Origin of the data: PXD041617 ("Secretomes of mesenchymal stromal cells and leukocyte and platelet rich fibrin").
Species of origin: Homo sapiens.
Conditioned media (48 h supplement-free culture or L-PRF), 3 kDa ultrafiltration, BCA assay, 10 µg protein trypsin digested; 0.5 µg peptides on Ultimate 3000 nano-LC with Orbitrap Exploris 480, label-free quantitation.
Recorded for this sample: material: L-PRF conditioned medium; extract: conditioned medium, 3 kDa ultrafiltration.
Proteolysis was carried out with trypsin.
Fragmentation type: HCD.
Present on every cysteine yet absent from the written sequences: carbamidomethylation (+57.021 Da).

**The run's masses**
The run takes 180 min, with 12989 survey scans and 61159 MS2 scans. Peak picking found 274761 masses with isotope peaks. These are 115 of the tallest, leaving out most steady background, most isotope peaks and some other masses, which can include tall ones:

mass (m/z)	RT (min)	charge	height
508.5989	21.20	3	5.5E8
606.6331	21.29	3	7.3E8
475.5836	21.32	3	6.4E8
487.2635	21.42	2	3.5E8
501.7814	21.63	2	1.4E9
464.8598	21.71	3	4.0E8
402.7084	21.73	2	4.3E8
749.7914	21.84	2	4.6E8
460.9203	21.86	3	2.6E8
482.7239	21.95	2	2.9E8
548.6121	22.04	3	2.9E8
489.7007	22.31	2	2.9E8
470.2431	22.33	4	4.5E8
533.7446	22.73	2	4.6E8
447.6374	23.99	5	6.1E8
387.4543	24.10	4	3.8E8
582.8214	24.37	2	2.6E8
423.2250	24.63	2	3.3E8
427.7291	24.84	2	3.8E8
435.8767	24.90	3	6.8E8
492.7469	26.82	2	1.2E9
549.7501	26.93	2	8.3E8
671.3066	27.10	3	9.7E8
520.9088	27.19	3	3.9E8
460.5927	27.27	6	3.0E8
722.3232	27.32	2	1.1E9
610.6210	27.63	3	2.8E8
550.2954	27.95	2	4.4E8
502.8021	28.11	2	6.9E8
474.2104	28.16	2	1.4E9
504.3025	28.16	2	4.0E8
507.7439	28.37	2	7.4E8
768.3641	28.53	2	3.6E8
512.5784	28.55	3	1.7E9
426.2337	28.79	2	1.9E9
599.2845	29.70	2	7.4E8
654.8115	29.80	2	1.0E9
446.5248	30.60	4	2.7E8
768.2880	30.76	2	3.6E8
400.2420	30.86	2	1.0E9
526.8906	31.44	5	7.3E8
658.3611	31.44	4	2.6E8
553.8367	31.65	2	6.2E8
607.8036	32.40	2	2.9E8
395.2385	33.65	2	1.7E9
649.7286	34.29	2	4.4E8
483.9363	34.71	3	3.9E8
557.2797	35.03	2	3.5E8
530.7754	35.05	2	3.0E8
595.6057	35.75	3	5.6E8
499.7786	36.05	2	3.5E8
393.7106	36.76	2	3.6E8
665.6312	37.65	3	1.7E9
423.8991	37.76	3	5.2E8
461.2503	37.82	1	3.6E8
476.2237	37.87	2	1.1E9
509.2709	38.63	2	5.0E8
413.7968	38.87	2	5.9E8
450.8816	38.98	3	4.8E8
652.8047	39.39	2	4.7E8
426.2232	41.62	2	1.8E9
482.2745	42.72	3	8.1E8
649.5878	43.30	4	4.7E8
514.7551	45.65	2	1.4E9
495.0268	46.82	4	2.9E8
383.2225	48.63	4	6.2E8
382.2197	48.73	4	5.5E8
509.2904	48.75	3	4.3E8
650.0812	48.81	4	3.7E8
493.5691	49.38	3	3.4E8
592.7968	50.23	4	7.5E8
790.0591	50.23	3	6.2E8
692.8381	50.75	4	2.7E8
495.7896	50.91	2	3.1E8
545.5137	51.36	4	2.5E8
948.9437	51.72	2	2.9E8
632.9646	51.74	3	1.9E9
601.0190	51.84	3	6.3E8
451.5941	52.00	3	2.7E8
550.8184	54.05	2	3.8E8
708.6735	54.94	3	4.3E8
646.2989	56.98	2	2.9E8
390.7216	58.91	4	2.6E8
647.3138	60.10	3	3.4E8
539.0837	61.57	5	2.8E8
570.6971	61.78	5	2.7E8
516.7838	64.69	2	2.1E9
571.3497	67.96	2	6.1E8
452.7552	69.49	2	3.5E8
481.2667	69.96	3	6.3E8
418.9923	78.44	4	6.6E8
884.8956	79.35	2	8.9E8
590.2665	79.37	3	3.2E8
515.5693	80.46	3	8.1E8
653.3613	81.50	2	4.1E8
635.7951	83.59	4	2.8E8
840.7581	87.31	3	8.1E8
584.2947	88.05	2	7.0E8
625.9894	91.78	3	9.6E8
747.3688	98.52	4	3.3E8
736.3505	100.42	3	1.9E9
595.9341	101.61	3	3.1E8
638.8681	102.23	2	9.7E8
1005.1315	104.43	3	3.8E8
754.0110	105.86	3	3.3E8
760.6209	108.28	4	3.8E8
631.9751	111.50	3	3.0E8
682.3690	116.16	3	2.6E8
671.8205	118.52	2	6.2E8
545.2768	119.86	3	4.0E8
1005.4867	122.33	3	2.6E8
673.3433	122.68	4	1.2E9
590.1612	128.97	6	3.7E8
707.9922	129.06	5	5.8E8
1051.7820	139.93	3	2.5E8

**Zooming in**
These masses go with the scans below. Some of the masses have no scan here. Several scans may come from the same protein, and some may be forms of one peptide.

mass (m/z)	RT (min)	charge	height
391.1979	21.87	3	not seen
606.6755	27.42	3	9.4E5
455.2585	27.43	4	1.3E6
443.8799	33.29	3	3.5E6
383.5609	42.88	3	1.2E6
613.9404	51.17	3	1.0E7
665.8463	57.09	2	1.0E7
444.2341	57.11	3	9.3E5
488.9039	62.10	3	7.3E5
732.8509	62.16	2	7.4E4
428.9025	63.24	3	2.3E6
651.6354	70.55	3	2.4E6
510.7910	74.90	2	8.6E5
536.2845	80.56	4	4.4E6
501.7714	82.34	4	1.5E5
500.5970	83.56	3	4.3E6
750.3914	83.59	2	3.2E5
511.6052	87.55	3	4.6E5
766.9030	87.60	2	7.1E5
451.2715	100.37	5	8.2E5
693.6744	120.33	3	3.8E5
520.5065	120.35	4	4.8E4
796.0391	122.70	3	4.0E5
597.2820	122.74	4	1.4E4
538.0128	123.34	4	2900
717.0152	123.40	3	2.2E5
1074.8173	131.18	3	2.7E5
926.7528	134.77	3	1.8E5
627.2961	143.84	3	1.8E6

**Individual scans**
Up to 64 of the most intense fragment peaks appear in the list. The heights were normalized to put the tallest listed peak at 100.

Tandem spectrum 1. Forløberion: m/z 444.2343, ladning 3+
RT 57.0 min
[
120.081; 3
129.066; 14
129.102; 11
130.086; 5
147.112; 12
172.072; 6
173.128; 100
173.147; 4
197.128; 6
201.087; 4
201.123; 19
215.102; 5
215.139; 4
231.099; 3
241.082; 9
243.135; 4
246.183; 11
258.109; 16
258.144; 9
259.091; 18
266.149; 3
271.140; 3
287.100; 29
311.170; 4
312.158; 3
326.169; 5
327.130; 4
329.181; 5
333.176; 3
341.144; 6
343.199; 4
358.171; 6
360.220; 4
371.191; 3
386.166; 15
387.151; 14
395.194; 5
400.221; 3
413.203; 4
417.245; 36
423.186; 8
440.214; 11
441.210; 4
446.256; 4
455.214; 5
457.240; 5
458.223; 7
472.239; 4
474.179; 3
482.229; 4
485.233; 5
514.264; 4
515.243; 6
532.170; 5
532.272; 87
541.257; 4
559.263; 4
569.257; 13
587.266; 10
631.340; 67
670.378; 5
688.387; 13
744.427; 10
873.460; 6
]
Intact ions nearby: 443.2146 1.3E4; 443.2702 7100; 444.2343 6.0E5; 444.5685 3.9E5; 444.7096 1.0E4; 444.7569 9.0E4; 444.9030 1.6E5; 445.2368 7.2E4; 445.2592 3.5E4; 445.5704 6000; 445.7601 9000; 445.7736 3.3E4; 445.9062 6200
Top candidate: SIGAEEIVDGNVK (very high)
Annotated peaks: 147.112 (y1); 246.183 (y2); 360.220 (y3); 417.245 (y4); 532.272 (y5); 631.340 (y6); 744.427 (y7); 873.460 (y8); 201.123 (b2); 258.144 (b3); 329.181 (b4); 458.223 (b5); 587.266 (b6); 129.102 (y1-H2O); 130.086 (y1-NH3); 343.199 (y3-NH3); 400.221 (y4-NH3); 514.264 (y5-H2O); 515.243 (y5-NH3); 311.170 (b4-H2O); 440.214 (b5-H2O); 569.257 (b6-H2O); 173.128 (a2); 129.066 (int. GA); 172.072 (int. GN); 201.087 (int. AE); 215.102 (int. VD); 215.139 (int. EI-CO); 231.099 (int. EE-CO); 241.082 (int. EE-H2O); 243.135 (int. EI); 258.109 (int. GAE); 259.091 (int. EE); 271.140 (int. GNV); 287.100 (int. DGN); 371.191 (int. IGAE); 386.166 (int. VDGN); 387.151 (int. GAEE)

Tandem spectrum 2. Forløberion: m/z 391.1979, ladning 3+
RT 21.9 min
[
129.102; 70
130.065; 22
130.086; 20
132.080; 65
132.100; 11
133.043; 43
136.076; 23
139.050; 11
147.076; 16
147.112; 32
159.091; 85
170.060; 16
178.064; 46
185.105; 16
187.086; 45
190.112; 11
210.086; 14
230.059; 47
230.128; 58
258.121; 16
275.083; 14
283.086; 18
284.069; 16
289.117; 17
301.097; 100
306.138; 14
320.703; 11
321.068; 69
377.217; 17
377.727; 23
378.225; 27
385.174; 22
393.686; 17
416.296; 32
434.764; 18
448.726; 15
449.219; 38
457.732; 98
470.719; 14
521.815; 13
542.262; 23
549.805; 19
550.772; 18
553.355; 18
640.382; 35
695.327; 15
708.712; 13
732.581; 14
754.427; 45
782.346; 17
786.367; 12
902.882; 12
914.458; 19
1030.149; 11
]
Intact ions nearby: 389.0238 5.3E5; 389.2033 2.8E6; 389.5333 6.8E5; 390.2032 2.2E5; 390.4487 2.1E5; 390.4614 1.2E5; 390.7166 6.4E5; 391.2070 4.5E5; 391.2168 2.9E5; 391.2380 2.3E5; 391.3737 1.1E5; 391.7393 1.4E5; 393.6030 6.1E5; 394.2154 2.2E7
Top candidate: AWCNSHLRK (very high)
Annotated peaks: 147.112 (y1); 416.296 (y3); 553.355 (y4); 640.382 (y5); 754.427 (y6); 914.458 (y7); 457.732 (y7 2+); 550.772 (y8 2+); 258.121 (b2); 129.102 (y1-H2O); 130.086 (y1-NH3); 448.726 (y7-H2O 2+); 449.219 (y7-NH3 2+); 542.262 (y8-NH3 2+); 230.128 (a2); 133.043 (imm C(cam)); 159.091 (imm W)

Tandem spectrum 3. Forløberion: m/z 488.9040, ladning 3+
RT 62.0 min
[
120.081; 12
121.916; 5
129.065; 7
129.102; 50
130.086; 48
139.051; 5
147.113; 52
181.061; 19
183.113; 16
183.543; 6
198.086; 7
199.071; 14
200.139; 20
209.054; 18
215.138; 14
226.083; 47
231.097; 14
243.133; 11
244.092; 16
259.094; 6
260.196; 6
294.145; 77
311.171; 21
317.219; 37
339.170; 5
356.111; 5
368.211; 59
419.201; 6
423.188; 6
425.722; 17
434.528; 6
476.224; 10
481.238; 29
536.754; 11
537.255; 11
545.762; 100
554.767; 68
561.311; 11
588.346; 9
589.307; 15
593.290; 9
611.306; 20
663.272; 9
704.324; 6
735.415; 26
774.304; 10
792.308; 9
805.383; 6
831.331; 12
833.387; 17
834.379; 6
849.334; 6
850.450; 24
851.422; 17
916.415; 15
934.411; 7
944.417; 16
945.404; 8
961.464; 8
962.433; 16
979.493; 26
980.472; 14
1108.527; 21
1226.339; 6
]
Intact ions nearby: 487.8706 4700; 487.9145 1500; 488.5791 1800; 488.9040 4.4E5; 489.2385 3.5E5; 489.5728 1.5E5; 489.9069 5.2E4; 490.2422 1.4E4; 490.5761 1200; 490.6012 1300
Top candidate: ENIEEDFRDGLK (very high)
Annotated peaks: 147.113 (y1); 260.196 (y2); 317.219 (y3); 588.346 (y5); 735.415 (y6); 368.211 (y6 2+); 850.450 (y7); 425.722 (y7 2+); 979.493 (y8); 1108.527 (y9); 554.767 (y9 2+); 611.306 (y10 2+); 244.092 (b2); 129.102 (y1-H2O); 130.086 (y1-NH3); 961.464 (y8-H2O); 481.238 (y8-H2O 2+); 545.762 (y9-H2O 2+); 226.083 (b2-H2O); 339.170 (b3-H2O); 215.138 (int. IE-CO); 231.097 (int. EE-CO); 243.133 (int. IE); 259.094 (int. EE); 419.201 (int. DFR); 476.224 (int. FRDG); 120.081 (imm F)

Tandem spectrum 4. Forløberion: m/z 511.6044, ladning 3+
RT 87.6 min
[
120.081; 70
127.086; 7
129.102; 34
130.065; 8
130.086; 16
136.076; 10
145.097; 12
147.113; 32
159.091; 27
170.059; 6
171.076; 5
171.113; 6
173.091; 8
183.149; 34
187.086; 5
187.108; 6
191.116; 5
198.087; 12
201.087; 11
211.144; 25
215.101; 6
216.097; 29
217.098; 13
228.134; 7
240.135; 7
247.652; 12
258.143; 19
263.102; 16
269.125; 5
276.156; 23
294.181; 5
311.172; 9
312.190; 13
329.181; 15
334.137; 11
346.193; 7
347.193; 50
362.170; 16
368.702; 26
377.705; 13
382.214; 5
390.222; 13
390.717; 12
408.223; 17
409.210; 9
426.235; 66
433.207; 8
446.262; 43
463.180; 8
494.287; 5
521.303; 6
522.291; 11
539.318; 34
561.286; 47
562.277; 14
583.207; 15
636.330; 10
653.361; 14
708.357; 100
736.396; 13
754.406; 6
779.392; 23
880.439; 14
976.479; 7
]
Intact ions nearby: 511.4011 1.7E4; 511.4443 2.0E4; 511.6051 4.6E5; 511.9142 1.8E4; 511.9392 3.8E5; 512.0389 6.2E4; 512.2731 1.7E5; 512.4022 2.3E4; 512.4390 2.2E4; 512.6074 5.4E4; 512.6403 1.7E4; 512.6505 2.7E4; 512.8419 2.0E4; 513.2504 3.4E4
Top candidate: PLTNLNTAFDVAEK (very high)
Annotated peaks: 147.113 (y1); 276.156 (y2); 347.193 (y3); 446.262 (y4); 561.286 (y5); 708.357 (y6); 779.392 (y7); 880.439 (y8); 211.144 (b2); 312.190 (b3); 426.235 (b4); 539.318 (b5); 653.361 (b6); 754.406 (b7); 129.102 (y1-H2O); 130.086 (y1-NH3); 258.143 (y2-H2O); 329.181 (y3-H2O); 976.479 (y9-H2O); 294.181 (b3-H2O); 408.223 (b4-H2O); 409.210 (b4-NH3); 521.303 (b5-H2O); 522.291 (b5-NH3); 636.330 (b6-NH3); 736.396 (b7-H2O); 183.149 (a2); 145.097 (int. TA-CO); 171.113 (int. VA); 173.091 (int. TA); 187.108 (int. DV-CO); 198.087 (int. TN-H2O); 201.087 (int. AE); 215.101 (int. DV); 216.097 (int. TN); 228.134 (int. NL); 263.102 (int. FD); 334.137 (int. AFD); 362.170 (int. FDV); 433.207 (int. AFDV); 120.081 (imm F)

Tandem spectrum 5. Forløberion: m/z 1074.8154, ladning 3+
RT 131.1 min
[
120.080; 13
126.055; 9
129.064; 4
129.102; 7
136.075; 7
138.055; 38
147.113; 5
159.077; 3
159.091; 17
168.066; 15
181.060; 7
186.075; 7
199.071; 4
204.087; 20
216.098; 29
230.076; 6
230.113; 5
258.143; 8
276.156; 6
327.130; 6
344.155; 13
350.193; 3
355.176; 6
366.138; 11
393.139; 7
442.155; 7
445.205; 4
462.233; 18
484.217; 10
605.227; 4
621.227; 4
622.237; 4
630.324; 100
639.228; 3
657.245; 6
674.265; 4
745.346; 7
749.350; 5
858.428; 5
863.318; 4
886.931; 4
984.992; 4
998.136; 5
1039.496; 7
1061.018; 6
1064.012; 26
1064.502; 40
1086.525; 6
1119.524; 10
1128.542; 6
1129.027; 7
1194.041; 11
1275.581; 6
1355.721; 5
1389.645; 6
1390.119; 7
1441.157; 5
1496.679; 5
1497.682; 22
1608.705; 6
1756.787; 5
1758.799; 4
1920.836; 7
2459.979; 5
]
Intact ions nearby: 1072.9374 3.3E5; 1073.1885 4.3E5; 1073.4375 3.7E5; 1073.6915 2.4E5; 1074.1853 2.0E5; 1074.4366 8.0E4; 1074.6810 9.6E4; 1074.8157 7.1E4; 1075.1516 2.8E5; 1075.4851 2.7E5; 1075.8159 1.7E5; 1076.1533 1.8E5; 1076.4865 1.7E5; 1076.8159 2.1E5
Top candidate: SQQTNDYMQPEEDWDRDLLLDPAWEK (high)
Annotated peaks: 147.113 (y1); 276.156 (y2); 462.233 (y3); 630.324 (y5); 745.346 (y6); 858.428 (y7); 1355.721 (y11); 1064.012 (y17 2+); 1389.645 (y22 2+); 216.098 (b2); 344.155 (b3); 445.205 (b4); 674.265 (b6); 129.102 (y1-H2O); 258.143 (y2-H2O); 1119.524 (y18-NH3 2+); 199.071 (b2-NH3); 327.130 (b3-NH3); 657.245 (b6-NH3); 230.076 (int. ND); 230.113 (int. QT); 355.176 (int. PAW); 393.139 (int. NDY); 484.217 (int. PAWE); 136.075 (imm Y); 159.091 (imm W)

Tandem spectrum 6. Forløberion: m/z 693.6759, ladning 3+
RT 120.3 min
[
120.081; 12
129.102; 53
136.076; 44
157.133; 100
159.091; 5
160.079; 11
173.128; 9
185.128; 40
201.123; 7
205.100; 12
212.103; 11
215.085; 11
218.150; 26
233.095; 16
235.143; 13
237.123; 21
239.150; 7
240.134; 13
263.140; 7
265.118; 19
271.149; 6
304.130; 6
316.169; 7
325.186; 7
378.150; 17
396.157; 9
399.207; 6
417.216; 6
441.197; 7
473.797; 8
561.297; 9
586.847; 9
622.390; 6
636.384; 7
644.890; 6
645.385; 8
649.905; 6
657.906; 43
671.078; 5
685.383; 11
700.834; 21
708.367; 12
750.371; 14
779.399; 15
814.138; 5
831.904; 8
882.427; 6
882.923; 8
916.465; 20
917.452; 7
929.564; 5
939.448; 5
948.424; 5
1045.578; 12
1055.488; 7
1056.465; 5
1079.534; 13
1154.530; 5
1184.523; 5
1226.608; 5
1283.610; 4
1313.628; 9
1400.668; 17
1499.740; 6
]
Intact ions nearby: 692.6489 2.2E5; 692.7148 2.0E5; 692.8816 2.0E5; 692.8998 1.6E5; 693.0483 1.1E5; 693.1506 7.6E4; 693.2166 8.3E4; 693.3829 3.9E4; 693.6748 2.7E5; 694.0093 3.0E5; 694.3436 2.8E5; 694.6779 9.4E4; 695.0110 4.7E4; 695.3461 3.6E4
Top candidate: AIMTYVSSFYHAFSGAQKA (high)
Annotated peaks: 218.150 (y2); 561.297 (y6); 708.367 (y7); 779.399 (y8); 916.465 (y9); 1079.534 (y10); 1226.608 (y11); 1313.628 (y12); 1400.668 (y13); 700.834 (y13 2+); 1499.740 (y14); 750.371 (y14 2+); 831.904 (y15 2+); 882.427 (y16 2+); 185.128 (b2); 316.169 (b3); 417.216 (b4); 201.123 (y2-NH3); 939.448 (y17-NH3 2+); 399.207 (b4-H2O); 157.133 (a2); 205.100 (int. MT-CO); 215.085 (int. MT-H2O); 233.095 (int. MT); 235.143 (int. YV-CO); 237.123 (int. TY-CO); 263.140 (int. YV); 265.118 (int. TY); 378.150 (int. MTY-H2O); 396.157 (int. MTY); 120.081 (imm F); 136.076 (imm Y); 882.923 (y16 2+ isotope)

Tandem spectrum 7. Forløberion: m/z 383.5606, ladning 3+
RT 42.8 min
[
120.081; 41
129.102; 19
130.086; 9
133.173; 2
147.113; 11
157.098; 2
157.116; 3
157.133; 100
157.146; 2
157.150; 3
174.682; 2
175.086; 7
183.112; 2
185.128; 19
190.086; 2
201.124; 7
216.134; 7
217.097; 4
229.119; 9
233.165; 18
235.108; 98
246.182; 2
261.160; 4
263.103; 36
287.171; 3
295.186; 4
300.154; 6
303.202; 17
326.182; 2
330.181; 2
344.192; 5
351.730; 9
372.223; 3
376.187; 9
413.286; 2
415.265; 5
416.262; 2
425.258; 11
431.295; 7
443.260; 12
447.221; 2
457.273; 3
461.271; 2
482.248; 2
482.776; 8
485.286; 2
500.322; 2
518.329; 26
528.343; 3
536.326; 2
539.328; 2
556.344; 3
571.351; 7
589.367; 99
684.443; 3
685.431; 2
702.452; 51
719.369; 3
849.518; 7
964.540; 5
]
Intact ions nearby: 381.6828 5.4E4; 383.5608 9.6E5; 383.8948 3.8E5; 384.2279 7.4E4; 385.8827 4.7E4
Top candidate: ALDFIASKGVK (very high)
Annotated peaks: 147.113 (y1); 246.182 (y2); 303.202 (y3); 431.295 (y4); 518.329 (y5); 589.367 (y6); 295.186 (y6 2+); 702.452 (y7); 351.730 (y7 2+); 849.518 (y8); 425.258 (y8 2+); 964.540 (y9); 482.776 (y9 2+); 185.128 (b2); 300.154 (b3); 447.221 (b4); 129.102 (y1-H2O); 130.086 (y1-NH3); 413.286 (y4-H2O); 500.322 (y5-H2O); 571.351 (y6-H2O); 684.443 (y7-H2O); 685.431 (y7-NH3); 416.262 (y8-H2O 2+); 157.133 (a2); 157.098 (int. GV); 201.124 (int. LD-CO); 216.134 (int. SK); 229.119 (int. LD); 233.165 (int. FI-CO); 235.108 (int. DF-CO); 261.160 (int. FI); 263.103 (int. DF); 287.171 (int. ASK); 344.192 (int. ASKG); 372.223 (int. SKGV); 376.187 (int. LDF); 120.081 (imm F)

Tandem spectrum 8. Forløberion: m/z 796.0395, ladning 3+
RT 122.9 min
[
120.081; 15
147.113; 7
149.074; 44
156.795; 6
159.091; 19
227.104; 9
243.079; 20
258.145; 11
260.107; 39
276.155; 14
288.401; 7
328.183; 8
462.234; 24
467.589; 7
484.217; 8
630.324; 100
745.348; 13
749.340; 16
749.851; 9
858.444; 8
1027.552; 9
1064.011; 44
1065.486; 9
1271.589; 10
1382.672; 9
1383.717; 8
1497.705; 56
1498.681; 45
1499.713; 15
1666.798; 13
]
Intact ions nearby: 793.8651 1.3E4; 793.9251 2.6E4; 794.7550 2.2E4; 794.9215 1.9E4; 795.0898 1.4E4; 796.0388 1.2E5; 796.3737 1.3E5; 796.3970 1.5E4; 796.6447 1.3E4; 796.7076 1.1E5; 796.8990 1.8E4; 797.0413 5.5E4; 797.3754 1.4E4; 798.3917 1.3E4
Compared with scan 5, this peptide measures about 836.33 Da lighter. Recurring here: scan 5's y1, y2, y3, y5, y6, y7 and y17 2+.
Top candidate: MQPEEDWDRDLLLDPAWEK (high)
Annotated peaks: 147.113 (y1); 276.155 (y2); 462.234 (y3); 630.324 (y5); 745.348 (y6); 858.444 (y7); 1064.011 (y17 2+); 260.107 (b2); 258.145 (y2-H2O); 243.079 (b2-NH3); 227.104 (int. PE); 484.217 (int. PAWE); 159.091 (imm W)

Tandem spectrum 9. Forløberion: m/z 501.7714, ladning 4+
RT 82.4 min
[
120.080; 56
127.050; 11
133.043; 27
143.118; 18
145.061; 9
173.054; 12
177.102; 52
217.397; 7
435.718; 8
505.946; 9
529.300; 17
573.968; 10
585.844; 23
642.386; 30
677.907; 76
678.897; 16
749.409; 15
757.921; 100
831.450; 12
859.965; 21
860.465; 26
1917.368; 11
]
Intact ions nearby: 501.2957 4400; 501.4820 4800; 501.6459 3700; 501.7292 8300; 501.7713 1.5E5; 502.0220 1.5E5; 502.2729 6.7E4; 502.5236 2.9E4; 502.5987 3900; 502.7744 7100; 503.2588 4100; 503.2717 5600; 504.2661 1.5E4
Top candidate: DGLGFCALIHRHRPELI (very high)
Annotated peaks: 529.300 (y8 2+); 585.844 (y9 2+); 642.386 (y10 2+); 677.907 (y11 2+); 757.921 (y12 2+); 831.450 (y13 2+); 859.965 (y14 2+); 173.054 (b2); 749.409 (y12-NH3 2+); 145.061 (a2); 120.080 (imm F); 133.043 (imm C(cam)); 860.465 (y14 2+ isotope)

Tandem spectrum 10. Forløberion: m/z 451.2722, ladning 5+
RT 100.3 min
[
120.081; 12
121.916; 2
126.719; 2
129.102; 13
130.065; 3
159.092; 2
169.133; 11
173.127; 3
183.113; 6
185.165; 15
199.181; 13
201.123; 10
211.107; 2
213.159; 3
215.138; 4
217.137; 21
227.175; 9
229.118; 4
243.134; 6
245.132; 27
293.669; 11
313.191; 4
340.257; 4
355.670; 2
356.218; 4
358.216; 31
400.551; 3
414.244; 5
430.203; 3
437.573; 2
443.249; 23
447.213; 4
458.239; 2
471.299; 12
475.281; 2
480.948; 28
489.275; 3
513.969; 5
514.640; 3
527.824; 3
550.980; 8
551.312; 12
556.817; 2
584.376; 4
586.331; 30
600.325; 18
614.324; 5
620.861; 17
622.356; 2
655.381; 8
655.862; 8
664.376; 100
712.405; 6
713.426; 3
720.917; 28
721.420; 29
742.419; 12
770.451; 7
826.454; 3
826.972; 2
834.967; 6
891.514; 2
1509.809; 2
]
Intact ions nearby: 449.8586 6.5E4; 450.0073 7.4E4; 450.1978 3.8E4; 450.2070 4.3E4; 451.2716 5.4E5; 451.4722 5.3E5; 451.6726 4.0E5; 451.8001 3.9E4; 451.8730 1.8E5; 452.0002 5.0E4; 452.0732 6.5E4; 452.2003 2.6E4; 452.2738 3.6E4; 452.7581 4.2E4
Top candidate: LMLLLEVISGERLAKPERGK (very high)
Annotated peaks: 489.275 (y4); 586.331 (y5); 293.669 (y5 2+); 527.824 (y9 2+); 620.861 (y11 2+); 414.244 (y11 3+); 664.376 (y12 2+); 443.249 (y12 3+); 720.917 (y13 2+); 480.948 (y13 3+); 770.451 (y14 2+); 513.969 (y14 3+); 834.967 (y15 2+); 891.514 (y16 2+); 245.132 (b2); 358.216 (b3); 471.299 (b4); 713.426 (b6); 129.102 (y1-H2O); 655.862 (y12-NH3 2+); 712.405 (y13-NH3 2+); 826.454 (y15-NH3 2+); 217.137 (a2); 173.127 (int. IS-CO); 183.113 (int. IS-H2O); 185.165 (int. VI-CO); 199.181 (int. LL-CO); 201.123 (int. IS); 211.107 (int. EV-H2O); 213.159 (int. VI); 215.138 (int. LE-CO); 227.175 (int. LL); 229.118 (int. EV); 243.134 (int. LE); 340.257 (int. LLL); 356.218 (int. LLE); 430.203 (int. SGER); 721.420 (y13 2+ isotope)

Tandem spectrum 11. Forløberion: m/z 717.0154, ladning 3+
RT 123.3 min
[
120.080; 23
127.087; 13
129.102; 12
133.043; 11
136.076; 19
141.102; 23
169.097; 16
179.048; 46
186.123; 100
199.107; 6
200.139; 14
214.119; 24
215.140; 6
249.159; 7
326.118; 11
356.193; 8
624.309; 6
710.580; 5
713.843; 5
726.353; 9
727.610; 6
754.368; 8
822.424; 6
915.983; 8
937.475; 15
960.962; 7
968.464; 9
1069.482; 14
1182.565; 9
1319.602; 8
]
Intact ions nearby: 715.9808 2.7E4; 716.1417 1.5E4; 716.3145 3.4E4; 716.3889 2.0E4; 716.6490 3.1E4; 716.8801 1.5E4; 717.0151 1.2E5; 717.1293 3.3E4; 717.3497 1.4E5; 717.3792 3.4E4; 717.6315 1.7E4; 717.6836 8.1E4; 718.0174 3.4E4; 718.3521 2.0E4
Top candidate: NVNIQNFHISWKDGLGFC (high)
Annotated peaks: 179.048 (y1); 326.118 (y2); 1069.482 (y9); 1182.565 (y10); 968.464 (y16 2+); 214.119 (b2); 186.123 (a2); 356.193 (int. NIQ); 120.080 (imm F); 133.043 (imm C(cam))

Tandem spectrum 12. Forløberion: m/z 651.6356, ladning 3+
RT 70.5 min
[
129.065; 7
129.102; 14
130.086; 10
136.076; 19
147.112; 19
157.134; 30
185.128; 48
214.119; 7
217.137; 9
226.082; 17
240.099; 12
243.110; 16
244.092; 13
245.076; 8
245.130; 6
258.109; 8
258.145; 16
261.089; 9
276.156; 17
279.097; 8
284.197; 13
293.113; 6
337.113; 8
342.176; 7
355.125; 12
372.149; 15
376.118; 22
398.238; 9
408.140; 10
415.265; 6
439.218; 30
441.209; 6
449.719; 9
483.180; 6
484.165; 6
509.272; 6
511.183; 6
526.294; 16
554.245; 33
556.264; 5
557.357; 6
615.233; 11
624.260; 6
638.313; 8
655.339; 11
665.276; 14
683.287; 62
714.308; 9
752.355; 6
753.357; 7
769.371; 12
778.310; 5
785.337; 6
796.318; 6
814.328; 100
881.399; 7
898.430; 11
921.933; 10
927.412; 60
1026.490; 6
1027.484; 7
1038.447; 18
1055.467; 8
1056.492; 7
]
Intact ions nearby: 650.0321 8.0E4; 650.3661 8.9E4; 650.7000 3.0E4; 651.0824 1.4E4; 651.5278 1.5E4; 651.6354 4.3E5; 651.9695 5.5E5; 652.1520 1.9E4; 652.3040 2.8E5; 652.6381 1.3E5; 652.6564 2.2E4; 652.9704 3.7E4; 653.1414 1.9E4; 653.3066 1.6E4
Top candidate: LAVNQENEQLMEDYEK (very high)
Annotated peaks: 147.112 (y1); 276.156 (y2); 439.218 (y3); 554.245 (y4); 683.287 (y5); 814.328 (y6); 927.412 (y7); 1055.467 (y8); 714.308 (y11 2+); 185.128 (b2); 284.197 (b3); 398.238 (b4); 526.294 (b5); 655.339 (b6); 769.371 (b7); 898.430 (b8); 1026.490 (b9); 129.102 (y1-H2O); 130.086 (y1-NH3); 258.145 (y2-H2O); 665.276 (y5-H2O); 796.318 (y6-H2O); 1038.447 (y8-NH3); 509.272 (b5-NH3); 638.313 (b6-NH3); 752.355 (b7-NH3); 881.399 (b8-NH3); 157.134 (a2); 214.119 (int. VN); 217.137 (int. LM-CO); 226.082 (int. EN-H2O); 240.099 (int. QE-H2O); 243.110 (int. NQ); 244.092 (int. EN); 245.076 (int. ED); 245.130 (int. LM); 258.109 (int. QE); 261.089 (int. ME); 279.097 (int. DY); 293.113 (int. YE); 342.176 (int. VNQ); 372.149 (int. NQE); 376.118 (int. MED); 408.140 (int. EDY); 136.076 (imm Y)

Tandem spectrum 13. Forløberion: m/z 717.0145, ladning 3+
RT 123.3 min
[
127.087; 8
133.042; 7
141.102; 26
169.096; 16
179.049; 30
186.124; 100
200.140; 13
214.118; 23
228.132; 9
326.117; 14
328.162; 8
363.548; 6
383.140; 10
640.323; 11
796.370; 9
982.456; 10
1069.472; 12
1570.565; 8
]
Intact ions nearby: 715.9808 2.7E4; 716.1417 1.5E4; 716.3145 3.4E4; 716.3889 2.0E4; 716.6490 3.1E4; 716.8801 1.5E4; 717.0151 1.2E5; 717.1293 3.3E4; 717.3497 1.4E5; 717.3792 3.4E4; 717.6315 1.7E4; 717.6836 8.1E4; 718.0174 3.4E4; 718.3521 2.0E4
The same precursor as scan 11 and at about the same time. Recurring here: scan 11's b2, y1, y2 and y9.
Top candidate: NVNIQNFHISWKDGLGFC (high)
Annotated peaks: 179.049 (y1); 326.117 (y2); 383.140 (y3); 796.370 (y7); 982.456 (y8); 1069.472 (y9); 214.118 (b2); 328.162 (b3); 186.124 (a2); 133.042 (imm C(cam))

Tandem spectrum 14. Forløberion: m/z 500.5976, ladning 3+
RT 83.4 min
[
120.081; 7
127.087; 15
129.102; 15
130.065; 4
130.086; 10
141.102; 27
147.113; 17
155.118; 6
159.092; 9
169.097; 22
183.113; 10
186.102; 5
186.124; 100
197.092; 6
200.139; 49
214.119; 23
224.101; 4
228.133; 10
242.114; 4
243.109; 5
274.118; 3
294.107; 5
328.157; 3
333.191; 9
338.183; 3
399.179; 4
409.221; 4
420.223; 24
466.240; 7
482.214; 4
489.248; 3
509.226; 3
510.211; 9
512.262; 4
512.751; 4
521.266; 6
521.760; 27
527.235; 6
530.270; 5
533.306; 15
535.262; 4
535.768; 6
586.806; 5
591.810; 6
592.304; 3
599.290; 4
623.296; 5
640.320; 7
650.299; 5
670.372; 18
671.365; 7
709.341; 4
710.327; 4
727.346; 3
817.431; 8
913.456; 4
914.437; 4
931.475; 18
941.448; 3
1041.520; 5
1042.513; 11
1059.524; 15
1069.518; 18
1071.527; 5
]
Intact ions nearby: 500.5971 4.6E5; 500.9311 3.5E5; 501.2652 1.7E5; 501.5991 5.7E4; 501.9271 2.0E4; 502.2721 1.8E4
Relative to scan 13, the neutral mass is about 649.25 Da lighter. Recurring here: that scan's b2 and b3. Shifted by that mass: that scan's y9 to 420.223 (y3 here).
Top candidate: NVNIQNFHISWK (very high)
Annotated peaks: 147.113 (y1); 333.191 (y2); 420.223 (y3); 533.306 (y4); 670.372 (y5); 817.431 (y6); 409.221 (y6 2+); 931.475 (y7); 466.240 (y7 2+); 1059.524 (y8); 530.270 (y8 2+); 586.806 (y9 2+); 214.119 (b2); 328.157 (b3); 129.102 (y1-H2O); 130.086 (y1-NH3); 913.456 (y7-H2O); 914.437 (y7-NH3); 1041.520 (y8-H2O); 1042.513 (y8-NH3); 521.266 (y8-H2O 2+); 521.760 (y8-NH3 2+); 197.092 (b2-NH3); 186.124 (a2); 200.139 (int. NI-CO); 228.133 (int. NI); 243.109 (int. QN); 274.118 (int. SW); 338.183 (int. HIS); 399.179 (int. NFH); 512.262 (int. NFHI); 527.235 (int. QNFH); 120.081 (imm F); 159.092 (imm W)

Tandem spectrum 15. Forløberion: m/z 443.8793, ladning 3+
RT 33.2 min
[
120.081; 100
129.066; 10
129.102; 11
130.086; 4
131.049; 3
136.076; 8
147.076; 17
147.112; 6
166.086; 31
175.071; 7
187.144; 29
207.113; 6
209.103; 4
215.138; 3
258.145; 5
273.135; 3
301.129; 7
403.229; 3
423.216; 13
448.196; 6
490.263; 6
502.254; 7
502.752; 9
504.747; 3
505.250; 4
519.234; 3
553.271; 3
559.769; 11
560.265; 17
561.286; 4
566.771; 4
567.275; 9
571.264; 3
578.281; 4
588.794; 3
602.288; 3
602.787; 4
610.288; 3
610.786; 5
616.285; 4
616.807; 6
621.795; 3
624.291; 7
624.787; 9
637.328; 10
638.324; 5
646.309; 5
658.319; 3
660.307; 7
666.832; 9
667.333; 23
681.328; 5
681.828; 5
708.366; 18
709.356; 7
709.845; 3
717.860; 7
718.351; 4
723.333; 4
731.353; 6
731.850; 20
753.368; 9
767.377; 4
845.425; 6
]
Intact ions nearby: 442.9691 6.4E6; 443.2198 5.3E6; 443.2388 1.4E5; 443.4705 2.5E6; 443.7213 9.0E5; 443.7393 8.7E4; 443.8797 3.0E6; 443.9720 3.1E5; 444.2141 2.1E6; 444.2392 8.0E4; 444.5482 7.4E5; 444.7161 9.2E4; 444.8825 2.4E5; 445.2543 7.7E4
Top candidate: SSFYHAFSGAQK (very high)
Annotated peaks: 147.112 (y1); 403.229 (y4); 490.263 (y5); 637.328 (y6); 708.366 (y7); 845.425 (y8); 423.216 (y8 2+); 504.747 (y9 2+); 578.281 (y10 2+); 621.795 (y11 2+); 175.071 (b2); 129.102 (y1-H2O); 130.086 (y1-NH3); 258.145 (y2-NH3); 147.076 (a2); 448.196 (int. FYH); 519.234 (int. FYHA); 120.081 (imm F); 136.076 (imm Y); 505.250 (y9 2+ isotope)

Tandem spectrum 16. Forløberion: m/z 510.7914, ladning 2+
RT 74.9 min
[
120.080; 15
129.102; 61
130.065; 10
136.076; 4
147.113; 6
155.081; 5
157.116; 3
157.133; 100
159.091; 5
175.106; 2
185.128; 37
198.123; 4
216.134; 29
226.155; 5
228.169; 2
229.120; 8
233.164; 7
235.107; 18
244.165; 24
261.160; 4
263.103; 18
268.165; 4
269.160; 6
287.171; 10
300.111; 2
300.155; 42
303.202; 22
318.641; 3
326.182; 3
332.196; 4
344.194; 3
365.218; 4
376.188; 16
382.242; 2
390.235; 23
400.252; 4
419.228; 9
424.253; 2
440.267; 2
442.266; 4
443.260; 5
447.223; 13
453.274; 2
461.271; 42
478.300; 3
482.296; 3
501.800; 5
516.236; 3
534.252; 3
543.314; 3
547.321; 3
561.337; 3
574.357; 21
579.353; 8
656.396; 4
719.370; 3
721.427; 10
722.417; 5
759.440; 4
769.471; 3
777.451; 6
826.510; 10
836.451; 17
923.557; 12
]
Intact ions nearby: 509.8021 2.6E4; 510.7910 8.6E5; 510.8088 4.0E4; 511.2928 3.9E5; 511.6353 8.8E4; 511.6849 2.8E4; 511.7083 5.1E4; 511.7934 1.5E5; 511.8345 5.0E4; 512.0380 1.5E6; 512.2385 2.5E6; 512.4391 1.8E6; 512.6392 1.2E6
Relative to scan 7, this peptide measures about 128.09 Da lighter. The peaks in common include that scan's b2, b3 and b4. Moved by the same mass: scan 7's y3 to 175.106 (y2 here), y4 to 303.202 (y3 here), y5 to 390.235 (y4 here), y6 to 461.271 (y5 here), y7 to 574.357 (y6 here).
Top candidate: ALDFIASKGV (very high)
Annotated peaks: 175.106 (y2); 303.202 (y3); 390.235 (y4); 461.271 (y5); 574.357 (y6); 721.427 (y7); 836.451 (y8); 185.128 (b2); 300.155 (b3); 447.223 (b4); 443.260 (y5-H2O); 157.133 (a2); 419.228 (a4); 198.123 (int. SK-H2O); 216.134 (int. SK); 229.120 (int. LD); 233.164 (int. FI-CO); 235.107 (int. DF-CO); 261.160 (int. FI); 263.103 (int. DF); 269.160 (int. ASK-H2O); 287.171 (int. ASK); 332.196 (int. FIA); 344.194 (int. ASKG); 376.188 (int. LDF); 400.252 (int. IASK); 120.080 (imm F)

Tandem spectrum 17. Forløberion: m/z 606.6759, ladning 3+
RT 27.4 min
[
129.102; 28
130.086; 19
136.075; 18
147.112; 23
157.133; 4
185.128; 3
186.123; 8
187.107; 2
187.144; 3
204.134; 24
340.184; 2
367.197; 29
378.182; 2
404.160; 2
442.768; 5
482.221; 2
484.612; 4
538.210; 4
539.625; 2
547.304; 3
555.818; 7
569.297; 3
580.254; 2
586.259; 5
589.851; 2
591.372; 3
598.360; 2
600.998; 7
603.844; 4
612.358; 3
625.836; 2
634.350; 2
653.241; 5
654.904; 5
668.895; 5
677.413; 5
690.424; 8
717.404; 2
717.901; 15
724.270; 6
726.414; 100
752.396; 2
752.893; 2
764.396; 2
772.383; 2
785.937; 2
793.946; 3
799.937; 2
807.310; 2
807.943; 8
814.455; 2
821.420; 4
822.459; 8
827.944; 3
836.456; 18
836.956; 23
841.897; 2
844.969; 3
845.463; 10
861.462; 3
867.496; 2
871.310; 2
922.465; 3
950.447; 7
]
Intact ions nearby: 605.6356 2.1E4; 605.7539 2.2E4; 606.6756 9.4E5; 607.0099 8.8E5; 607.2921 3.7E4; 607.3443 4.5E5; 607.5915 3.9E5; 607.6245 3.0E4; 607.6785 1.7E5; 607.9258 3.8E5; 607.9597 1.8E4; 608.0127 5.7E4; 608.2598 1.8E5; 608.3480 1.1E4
Top candidate: ALIHRHRPELIDYGK (very high)
Annotated peaks: 147.112 (y1); 204.134 (y2); 367.197 (y3); 482.221 (y4); 185.128 (b2); 591.372 (b5); 442.768 (b7 2+); 555.818 (b9 2+); 612.358 (b10 2+); 668.895 (b11 2+); 726.414 (b12 2+); 807.943 (b13 2+); 836.456 (b14 2+); 129.102 (y1-H2O); 130.086 (y1-NH3); 186.123 (y2-H2O); 187.107 (y2-NH3); 752.396 (y12-NH3 2+); 867.496 (b7-NH3); 547.304 (b9-NH3 2+); 603.844 (b10-NH3 2+); 717.404 (b12-H2O 2+); 717.901 (b12-NH3 2+); 827.944 (b14-NH3 2+); 157.133 (a2); 600.998 (precursor-NH3 3+); 340.184 (int. PEL); 136.075 (imm Y); 752.893 (y12-NH3 2+ isotope); 836.956 (b14 2+ isotope)

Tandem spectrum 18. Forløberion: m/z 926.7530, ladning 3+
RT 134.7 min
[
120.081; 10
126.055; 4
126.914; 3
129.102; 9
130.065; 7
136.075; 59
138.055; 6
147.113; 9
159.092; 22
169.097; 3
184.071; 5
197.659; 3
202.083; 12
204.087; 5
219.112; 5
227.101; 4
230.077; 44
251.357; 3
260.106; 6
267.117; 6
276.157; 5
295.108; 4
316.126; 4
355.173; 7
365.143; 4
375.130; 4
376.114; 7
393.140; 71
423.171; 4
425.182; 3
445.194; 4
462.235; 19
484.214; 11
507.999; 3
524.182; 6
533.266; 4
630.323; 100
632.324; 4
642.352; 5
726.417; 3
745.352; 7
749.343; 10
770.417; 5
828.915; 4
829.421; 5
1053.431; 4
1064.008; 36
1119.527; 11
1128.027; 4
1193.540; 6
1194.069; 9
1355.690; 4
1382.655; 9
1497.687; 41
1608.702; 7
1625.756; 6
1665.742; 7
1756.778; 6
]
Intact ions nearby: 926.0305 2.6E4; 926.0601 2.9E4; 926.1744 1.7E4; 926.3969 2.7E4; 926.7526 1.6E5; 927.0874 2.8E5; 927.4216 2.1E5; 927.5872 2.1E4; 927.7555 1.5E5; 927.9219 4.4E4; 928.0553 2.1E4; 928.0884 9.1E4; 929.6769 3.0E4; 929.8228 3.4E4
Against scan 8, the neutral mass is about 392.14 Da heavier. Recurring here: that scan's y1, y2, y3, y5, y6 and y17 2+.
Top candidate: NDYMQPEEDWDRDLLLDPAWEK (very high)
Annotated peaks: 147.113 (y1); 276.157 (y2); 462.235 (y3); 533.266 (y4); 630.323 (y5); 745.352 (y6); 828.915 (y13 2+); 1064.008 (y17 2+); 1128.027 (y18 2+); 1193.540 (y19 2+); 230.077 (b2); 393.140 (b3); 524.182 (b4); 129.102 (y1-H2O); 1119.527 (y18-NH3 2+); 375.130 (b3-H2O); 376.114 (b3-NH3); 202.083 (a2); 365.143 (a3); 169.097 (int. PA); 227.101 (int. PE); 260.106 (int. MQ); 267.117 (int. YM-CO); 295.108 (int. YM); 316.126 (int. WE); 355.173 (int. PAW); 423.171 (int. YMQ); 136.075 (imm Y); 159.092 (imm W); 829.421 (y13 2+ isotope)

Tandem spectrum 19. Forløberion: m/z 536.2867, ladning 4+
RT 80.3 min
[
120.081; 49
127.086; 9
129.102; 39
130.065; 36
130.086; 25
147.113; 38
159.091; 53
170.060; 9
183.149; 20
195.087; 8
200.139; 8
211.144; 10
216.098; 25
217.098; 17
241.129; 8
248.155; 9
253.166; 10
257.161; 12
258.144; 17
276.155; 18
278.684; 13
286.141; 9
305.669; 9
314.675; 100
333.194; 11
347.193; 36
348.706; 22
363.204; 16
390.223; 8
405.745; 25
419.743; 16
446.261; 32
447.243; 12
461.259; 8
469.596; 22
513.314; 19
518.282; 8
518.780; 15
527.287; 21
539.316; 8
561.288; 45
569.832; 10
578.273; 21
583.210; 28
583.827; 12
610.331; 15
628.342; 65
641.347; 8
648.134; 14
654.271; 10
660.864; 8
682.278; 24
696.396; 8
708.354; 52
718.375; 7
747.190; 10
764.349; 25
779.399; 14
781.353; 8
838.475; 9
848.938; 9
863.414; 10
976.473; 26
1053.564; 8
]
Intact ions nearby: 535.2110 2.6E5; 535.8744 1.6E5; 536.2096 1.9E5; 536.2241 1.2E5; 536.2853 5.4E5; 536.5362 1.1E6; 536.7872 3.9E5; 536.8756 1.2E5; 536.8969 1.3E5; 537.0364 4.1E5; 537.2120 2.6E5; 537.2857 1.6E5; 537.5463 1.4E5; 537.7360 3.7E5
Relative to scan 4, the neutral mass is about 609.33 Da heavier. Recurring here: scan 4's y1, y2, y3, y4, y5, y6 and y7.
Top candidate: LRKDDPLTNLNT[Dehydrated]AFDVAEK (high)
Annotated peaks: 147.113 (y1); 276.155 (y2); 347.193 (y3); 446.261 (y4); 561.288 (y5); 708.354 (y6); 779.399 (y7); 976.473 (y9); 513.314 (b4); 257.161 (b4 2+); 628.342 (b5); 314.675 (b5 2+); 363.204 (b6 2+); 838.475 (b7); 419.743 (b7 2+); 1053.564 (b9); 527.287 (b9 2+); 583.827 (b10 2+); 848.938 (b15 2+); 129.102 (y1-H2O); 130.086 (y1-NH3); 258.144 (y2-H2O); 253.166 (b2-NH3); 127.086 (b2-NH3 2+); 248.155 (b4-H2O 2+); 610.331 (b5-H2O); 305.669 (b5-H2O 2+); 461.259 (b8-H2O 2+); 518.282 (b9-H2O 2+); 518.780 (b9-NH3 2+); 183.149 (int. PL-CO); 211.144 (int. PL); 216.098 (int. TN); 286.141 (int. DVA); 539.316 (int. PLTNL); 120.081 (imm F)

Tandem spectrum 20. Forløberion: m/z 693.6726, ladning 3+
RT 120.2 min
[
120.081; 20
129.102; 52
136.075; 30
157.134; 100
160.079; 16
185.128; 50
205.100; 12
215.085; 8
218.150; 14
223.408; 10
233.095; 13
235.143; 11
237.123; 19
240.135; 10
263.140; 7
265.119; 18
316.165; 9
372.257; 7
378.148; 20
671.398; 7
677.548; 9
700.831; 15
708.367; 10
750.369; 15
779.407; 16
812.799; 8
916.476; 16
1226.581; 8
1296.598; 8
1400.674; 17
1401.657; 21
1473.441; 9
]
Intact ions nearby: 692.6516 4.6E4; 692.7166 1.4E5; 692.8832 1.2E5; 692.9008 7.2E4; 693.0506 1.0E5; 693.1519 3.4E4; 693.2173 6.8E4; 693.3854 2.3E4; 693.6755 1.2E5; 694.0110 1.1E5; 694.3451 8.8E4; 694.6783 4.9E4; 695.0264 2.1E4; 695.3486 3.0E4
Same precursor as scan 6 and at about the same time. Recurring here: scan 6's y2, y7, y8, y9, y11, y13, y13 2+ and y14 2+.
Top candidate: AIMTYVSSFYHAFSGAQKA (very high)
Annotated peaks: 218.150 (y2); 708.367 (y7); 779.407 (y8); 916.476 (y9); 1226.581 (y11); 1400.674 (y13); 700.831 (y13 2+); 750.369 (y14 2+); 185.128 (b2); 316.165 (b3); 1296.598 (y12-NH3); 157.134 (a2); 205.100 (int. MT-CO); 215.085 (int. MT-H2O); 233.095 (int. MT); 235.143 (int. YV-CO); 237.123 (int. TY-CO); 263.140 (int. YV); 265.119 (int. TY); 120.081 (imm F); 136.075 (imm Y)

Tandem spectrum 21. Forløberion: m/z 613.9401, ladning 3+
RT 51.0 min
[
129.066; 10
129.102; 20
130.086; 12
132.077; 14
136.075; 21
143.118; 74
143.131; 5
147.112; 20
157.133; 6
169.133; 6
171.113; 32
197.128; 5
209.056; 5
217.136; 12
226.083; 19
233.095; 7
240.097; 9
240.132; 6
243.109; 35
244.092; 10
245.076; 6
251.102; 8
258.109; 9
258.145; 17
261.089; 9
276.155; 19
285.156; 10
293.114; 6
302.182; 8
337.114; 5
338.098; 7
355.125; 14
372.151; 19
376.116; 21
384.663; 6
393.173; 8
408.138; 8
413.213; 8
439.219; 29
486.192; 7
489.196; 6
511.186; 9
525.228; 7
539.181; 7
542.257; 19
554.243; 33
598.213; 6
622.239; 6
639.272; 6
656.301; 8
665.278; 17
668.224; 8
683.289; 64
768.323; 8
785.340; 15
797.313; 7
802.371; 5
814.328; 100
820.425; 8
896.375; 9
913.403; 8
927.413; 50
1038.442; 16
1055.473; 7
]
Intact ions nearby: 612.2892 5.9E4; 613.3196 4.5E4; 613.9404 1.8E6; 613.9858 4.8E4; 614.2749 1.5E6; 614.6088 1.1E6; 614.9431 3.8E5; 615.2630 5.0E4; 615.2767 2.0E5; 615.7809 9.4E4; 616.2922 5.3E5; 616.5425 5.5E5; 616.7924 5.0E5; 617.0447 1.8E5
Compared with scan 12, the neutral mass is about 113.09 Da lighter. The peaks in common include that scan's y1, y2, y3, y4, y5, y6, y7 and y8. Moved by the same mass: that scan's b3 to 171.113 (b2 here), b4 to 285.156 (b3 here), b5 to 413.213 (b4 here), b6 to 542.257 (b5 here), b7 to 656.301 (b6 here).
Top candidate: AVNQENEQLMEDYEK (very high)
Annotated peaks: 147.112 (y1); 276.155 (y2); 439.219 (y3); 554.243 (y4); 683.289 (y5); 814.328 (y6); 927.413 (y7); 1055.473 (y8); 171.113 (b2); 285.156 (b3); 413.213 (b4); 542.257 (b5); 656.301 (b6); 785.340 (b7); 913.403 (b8); 129.102 (y1-H2O); 130.086 (y1-NH3); 258.145 (y2-H2O); 665.278 (y5-H2O); 1038.442 (y8-NH3); 525.228 (b5-NH3); 639.272 (b6-NH3); 768.323 (b7-NH3); 896.375 (b8-NH3); 143.118 (a2); 226.083 (int. EN-H2O); 233.095 (int. ME-CO); 240.097 (int. QE-H2O); 243.109 (int. NQ); 244.092 (int. EN); 245.076 (int. ED); 258.109 (int. QE); 261.089 (int. ME); 293.114 (int. YE); 372.151 (int. NQE); 376.116 (int. MED); 408.138 (int. EDY); 486.192 (int. NQEN); 539.181 (int. MEDY); 136.075 (imm Y)

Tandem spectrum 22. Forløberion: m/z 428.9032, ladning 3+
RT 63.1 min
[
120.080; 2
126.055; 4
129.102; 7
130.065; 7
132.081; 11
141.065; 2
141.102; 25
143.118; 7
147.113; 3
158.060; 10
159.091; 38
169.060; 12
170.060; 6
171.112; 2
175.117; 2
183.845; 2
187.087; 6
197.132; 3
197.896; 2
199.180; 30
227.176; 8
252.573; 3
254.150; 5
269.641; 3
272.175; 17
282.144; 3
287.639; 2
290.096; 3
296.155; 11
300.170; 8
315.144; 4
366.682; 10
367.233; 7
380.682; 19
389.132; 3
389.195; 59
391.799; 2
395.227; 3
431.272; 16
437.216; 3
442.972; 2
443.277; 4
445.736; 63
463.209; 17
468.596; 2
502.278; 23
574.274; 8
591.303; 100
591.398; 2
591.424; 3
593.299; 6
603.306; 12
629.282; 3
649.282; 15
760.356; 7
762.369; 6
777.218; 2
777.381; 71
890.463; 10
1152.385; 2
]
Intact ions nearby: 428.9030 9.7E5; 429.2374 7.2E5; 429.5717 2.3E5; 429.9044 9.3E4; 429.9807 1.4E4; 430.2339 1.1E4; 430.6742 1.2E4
Top candidate: [Glu->pyro-Glu]-EGLLLWCQRK (moderate)
Annotated peaks: 147.113 (y1); 431.272 (y3); 591.303 (y4); 296.155 (y4 2+); 777.381 (y5); 389.195 (y5 2+); 890.463 (y6); 445.736 (y6 2+); 502.278 (y7 2+); 169.060 (b2); 282.144 (b3); 395.227 (b4); 129.102 (y1-H2O); 574.274 (y4-NH3); 287.639 (y4-NH3 2+); 760.356 (y5-NH3); 380.682 (y5-NH3 2+); 141.065 (a2); 254.150 (a3); 367.233 (a4); 143.118 (int. GL-CO); 171.112 (int. GL); 199.180 (int. LL-CO); 227.176 (int. LL); 272.175 (int. LW-CO); 300.170 (int. LW); 159.091 (imm W)

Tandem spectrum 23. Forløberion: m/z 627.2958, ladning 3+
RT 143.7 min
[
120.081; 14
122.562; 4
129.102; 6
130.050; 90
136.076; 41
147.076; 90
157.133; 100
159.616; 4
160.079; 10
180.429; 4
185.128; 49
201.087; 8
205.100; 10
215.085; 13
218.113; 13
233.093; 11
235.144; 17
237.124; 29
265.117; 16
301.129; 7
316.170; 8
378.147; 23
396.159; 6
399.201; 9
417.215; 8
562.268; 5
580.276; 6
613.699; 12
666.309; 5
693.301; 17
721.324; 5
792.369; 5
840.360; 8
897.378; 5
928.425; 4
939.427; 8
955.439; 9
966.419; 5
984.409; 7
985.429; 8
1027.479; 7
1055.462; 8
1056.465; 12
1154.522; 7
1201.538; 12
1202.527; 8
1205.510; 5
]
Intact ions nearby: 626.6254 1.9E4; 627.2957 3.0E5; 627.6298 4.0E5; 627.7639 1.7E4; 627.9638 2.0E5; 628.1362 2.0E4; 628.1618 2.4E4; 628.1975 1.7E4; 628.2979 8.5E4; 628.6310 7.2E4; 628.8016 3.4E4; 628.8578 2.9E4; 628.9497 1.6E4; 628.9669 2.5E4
Compared with scan 20, the neutral mass is about 199.13 Da lighter. Shared peaks include that scan's b2 and b3. Shifted by that mass: scan 20's y13 to 1201.538 (y11 here).
Top candidate: AIMTYVSSFYHAFSGAQ (very high)
Annotated peaks: 147.076 (y1); 218.113 (y2); 1027.479 (y9); 1201.538 (y11); 185.128 (b2); 316.170 (b3); 417.215 (b4); 580.276 (b5); 130.050 (y1-NH3); 201.087 (y2-NH3); 399.201 (b4-H2O); 562.268 (b5-H2O); 157.133 (a2); 205.100 (int. MT-CO); 215.085 (int. MT-H2O); 233.093 (int. MT); 237.124 (int. TY-CO); 265.117 (int. TY); 301.129 (int. YH); 378.147 (int. MTY-H2O); 396.159 (int. MTY); 120.081 (imm F); 136.076 (imm Y)

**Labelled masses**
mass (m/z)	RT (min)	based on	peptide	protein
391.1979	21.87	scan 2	AWCNSHLRK	ACTN1 (or a close relative)
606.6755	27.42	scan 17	ALIHRHRPELIDYGK	ACTN1
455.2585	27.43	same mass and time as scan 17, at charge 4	ALIHRHRPELIDYGK	ACTN1
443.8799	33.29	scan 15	SSFYHAFSGAQK	ACTN1 (or a close relative)
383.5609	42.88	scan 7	ALDFIASKGVK	ACTN1 (or a close relative)
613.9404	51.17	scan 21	AVNQENEQLMEDYEK	ACTN1
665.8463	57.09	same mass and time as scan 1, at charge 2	SIGAEEIVDGNVK	ACTN1 (or a close relative)
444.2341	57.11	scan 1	SIGAEEIVDGNVK	ACTN1 (or a close relative)
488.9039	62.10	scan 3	ENIEEDFRDGLK	ACTN1
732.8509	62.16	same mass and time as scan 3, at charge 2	ENIEEDFRDGLK	ACTN1
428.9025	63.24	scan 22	[Glu->pyro-Glu]-EGLLLWCQRK (uncertain)	ACTN1 (or a close relative), if the peptide is right
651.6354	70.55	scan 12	LAVNQENEQLMEDYEK	ACTN1
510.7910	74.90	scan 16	ALDFIASKGV	ACTN1 (or a close relative)
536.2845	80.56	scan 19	LRKDDPLTNLNT[Dehydrated]AFDVAEK	ACTN1
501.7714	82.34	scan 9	DGLGFCALIHRHRPELI	ACTN1
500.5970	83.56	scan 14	NVNIQNFHISWK	ACTN1
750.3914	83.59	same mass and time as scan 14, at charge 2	NVNIQNFHISWK	ACTN1
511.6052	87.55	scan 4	PLTNLNTAFDVAEK	ACTN1
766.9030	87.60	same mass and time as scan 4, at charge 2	PLTNLNTAFDVAEK	ACTN1
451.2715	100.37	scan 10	LMLLLEVISGERLAKPERGK	ACTN1
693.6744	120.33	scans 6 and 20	AIMTYVSSFYHAFSGAQKA	ACTN1 (or a close relative)
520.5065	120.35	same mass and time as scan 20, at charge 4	AIMTYVSSFYHAFSGAQKA	ACTN1 (or a close relative)
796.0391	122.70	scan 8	MQPEEDWDRDLLLDPAWEK	ACTN1
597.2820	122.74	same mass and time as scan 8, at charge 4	MQPEEDWDRDLLLDPAWEK	ACTN1
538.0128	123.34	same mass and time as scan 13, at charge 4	NVNIQNFHISWKDGLGFC	ACTN1
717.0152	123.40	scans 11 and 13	NVNIQNFHISWKDGLGFC	ACTN1
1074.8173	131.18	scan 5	SQQTNDYMQPEEDWDRDLLLDPAWEK	ACTN1
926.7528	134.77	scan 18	NDYMQPEEDWDRDLLLDPAWEK	ACTN1
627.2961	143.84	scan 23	AIMTYVSSFYHAFSGAQ	ACTN1 (or a close relative)

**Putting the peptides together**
- Scans 1, 2, 3, 4, 5, 6, 7, 8, 9, 10, 11, 12, 13, 14, 15, 16, 17, 18, 19, 20, 21 and 23: 20 peptides of Alpha-actinin-1 (ACTN1, P12814). These scans cover residues 6-31, 39-47, 53-84, 96-106, 109-121, 163-214, 237-255 and 266-281 of its 892 residues. 7 of the peptides could also come from a close relative. Scan 22 may belong here too.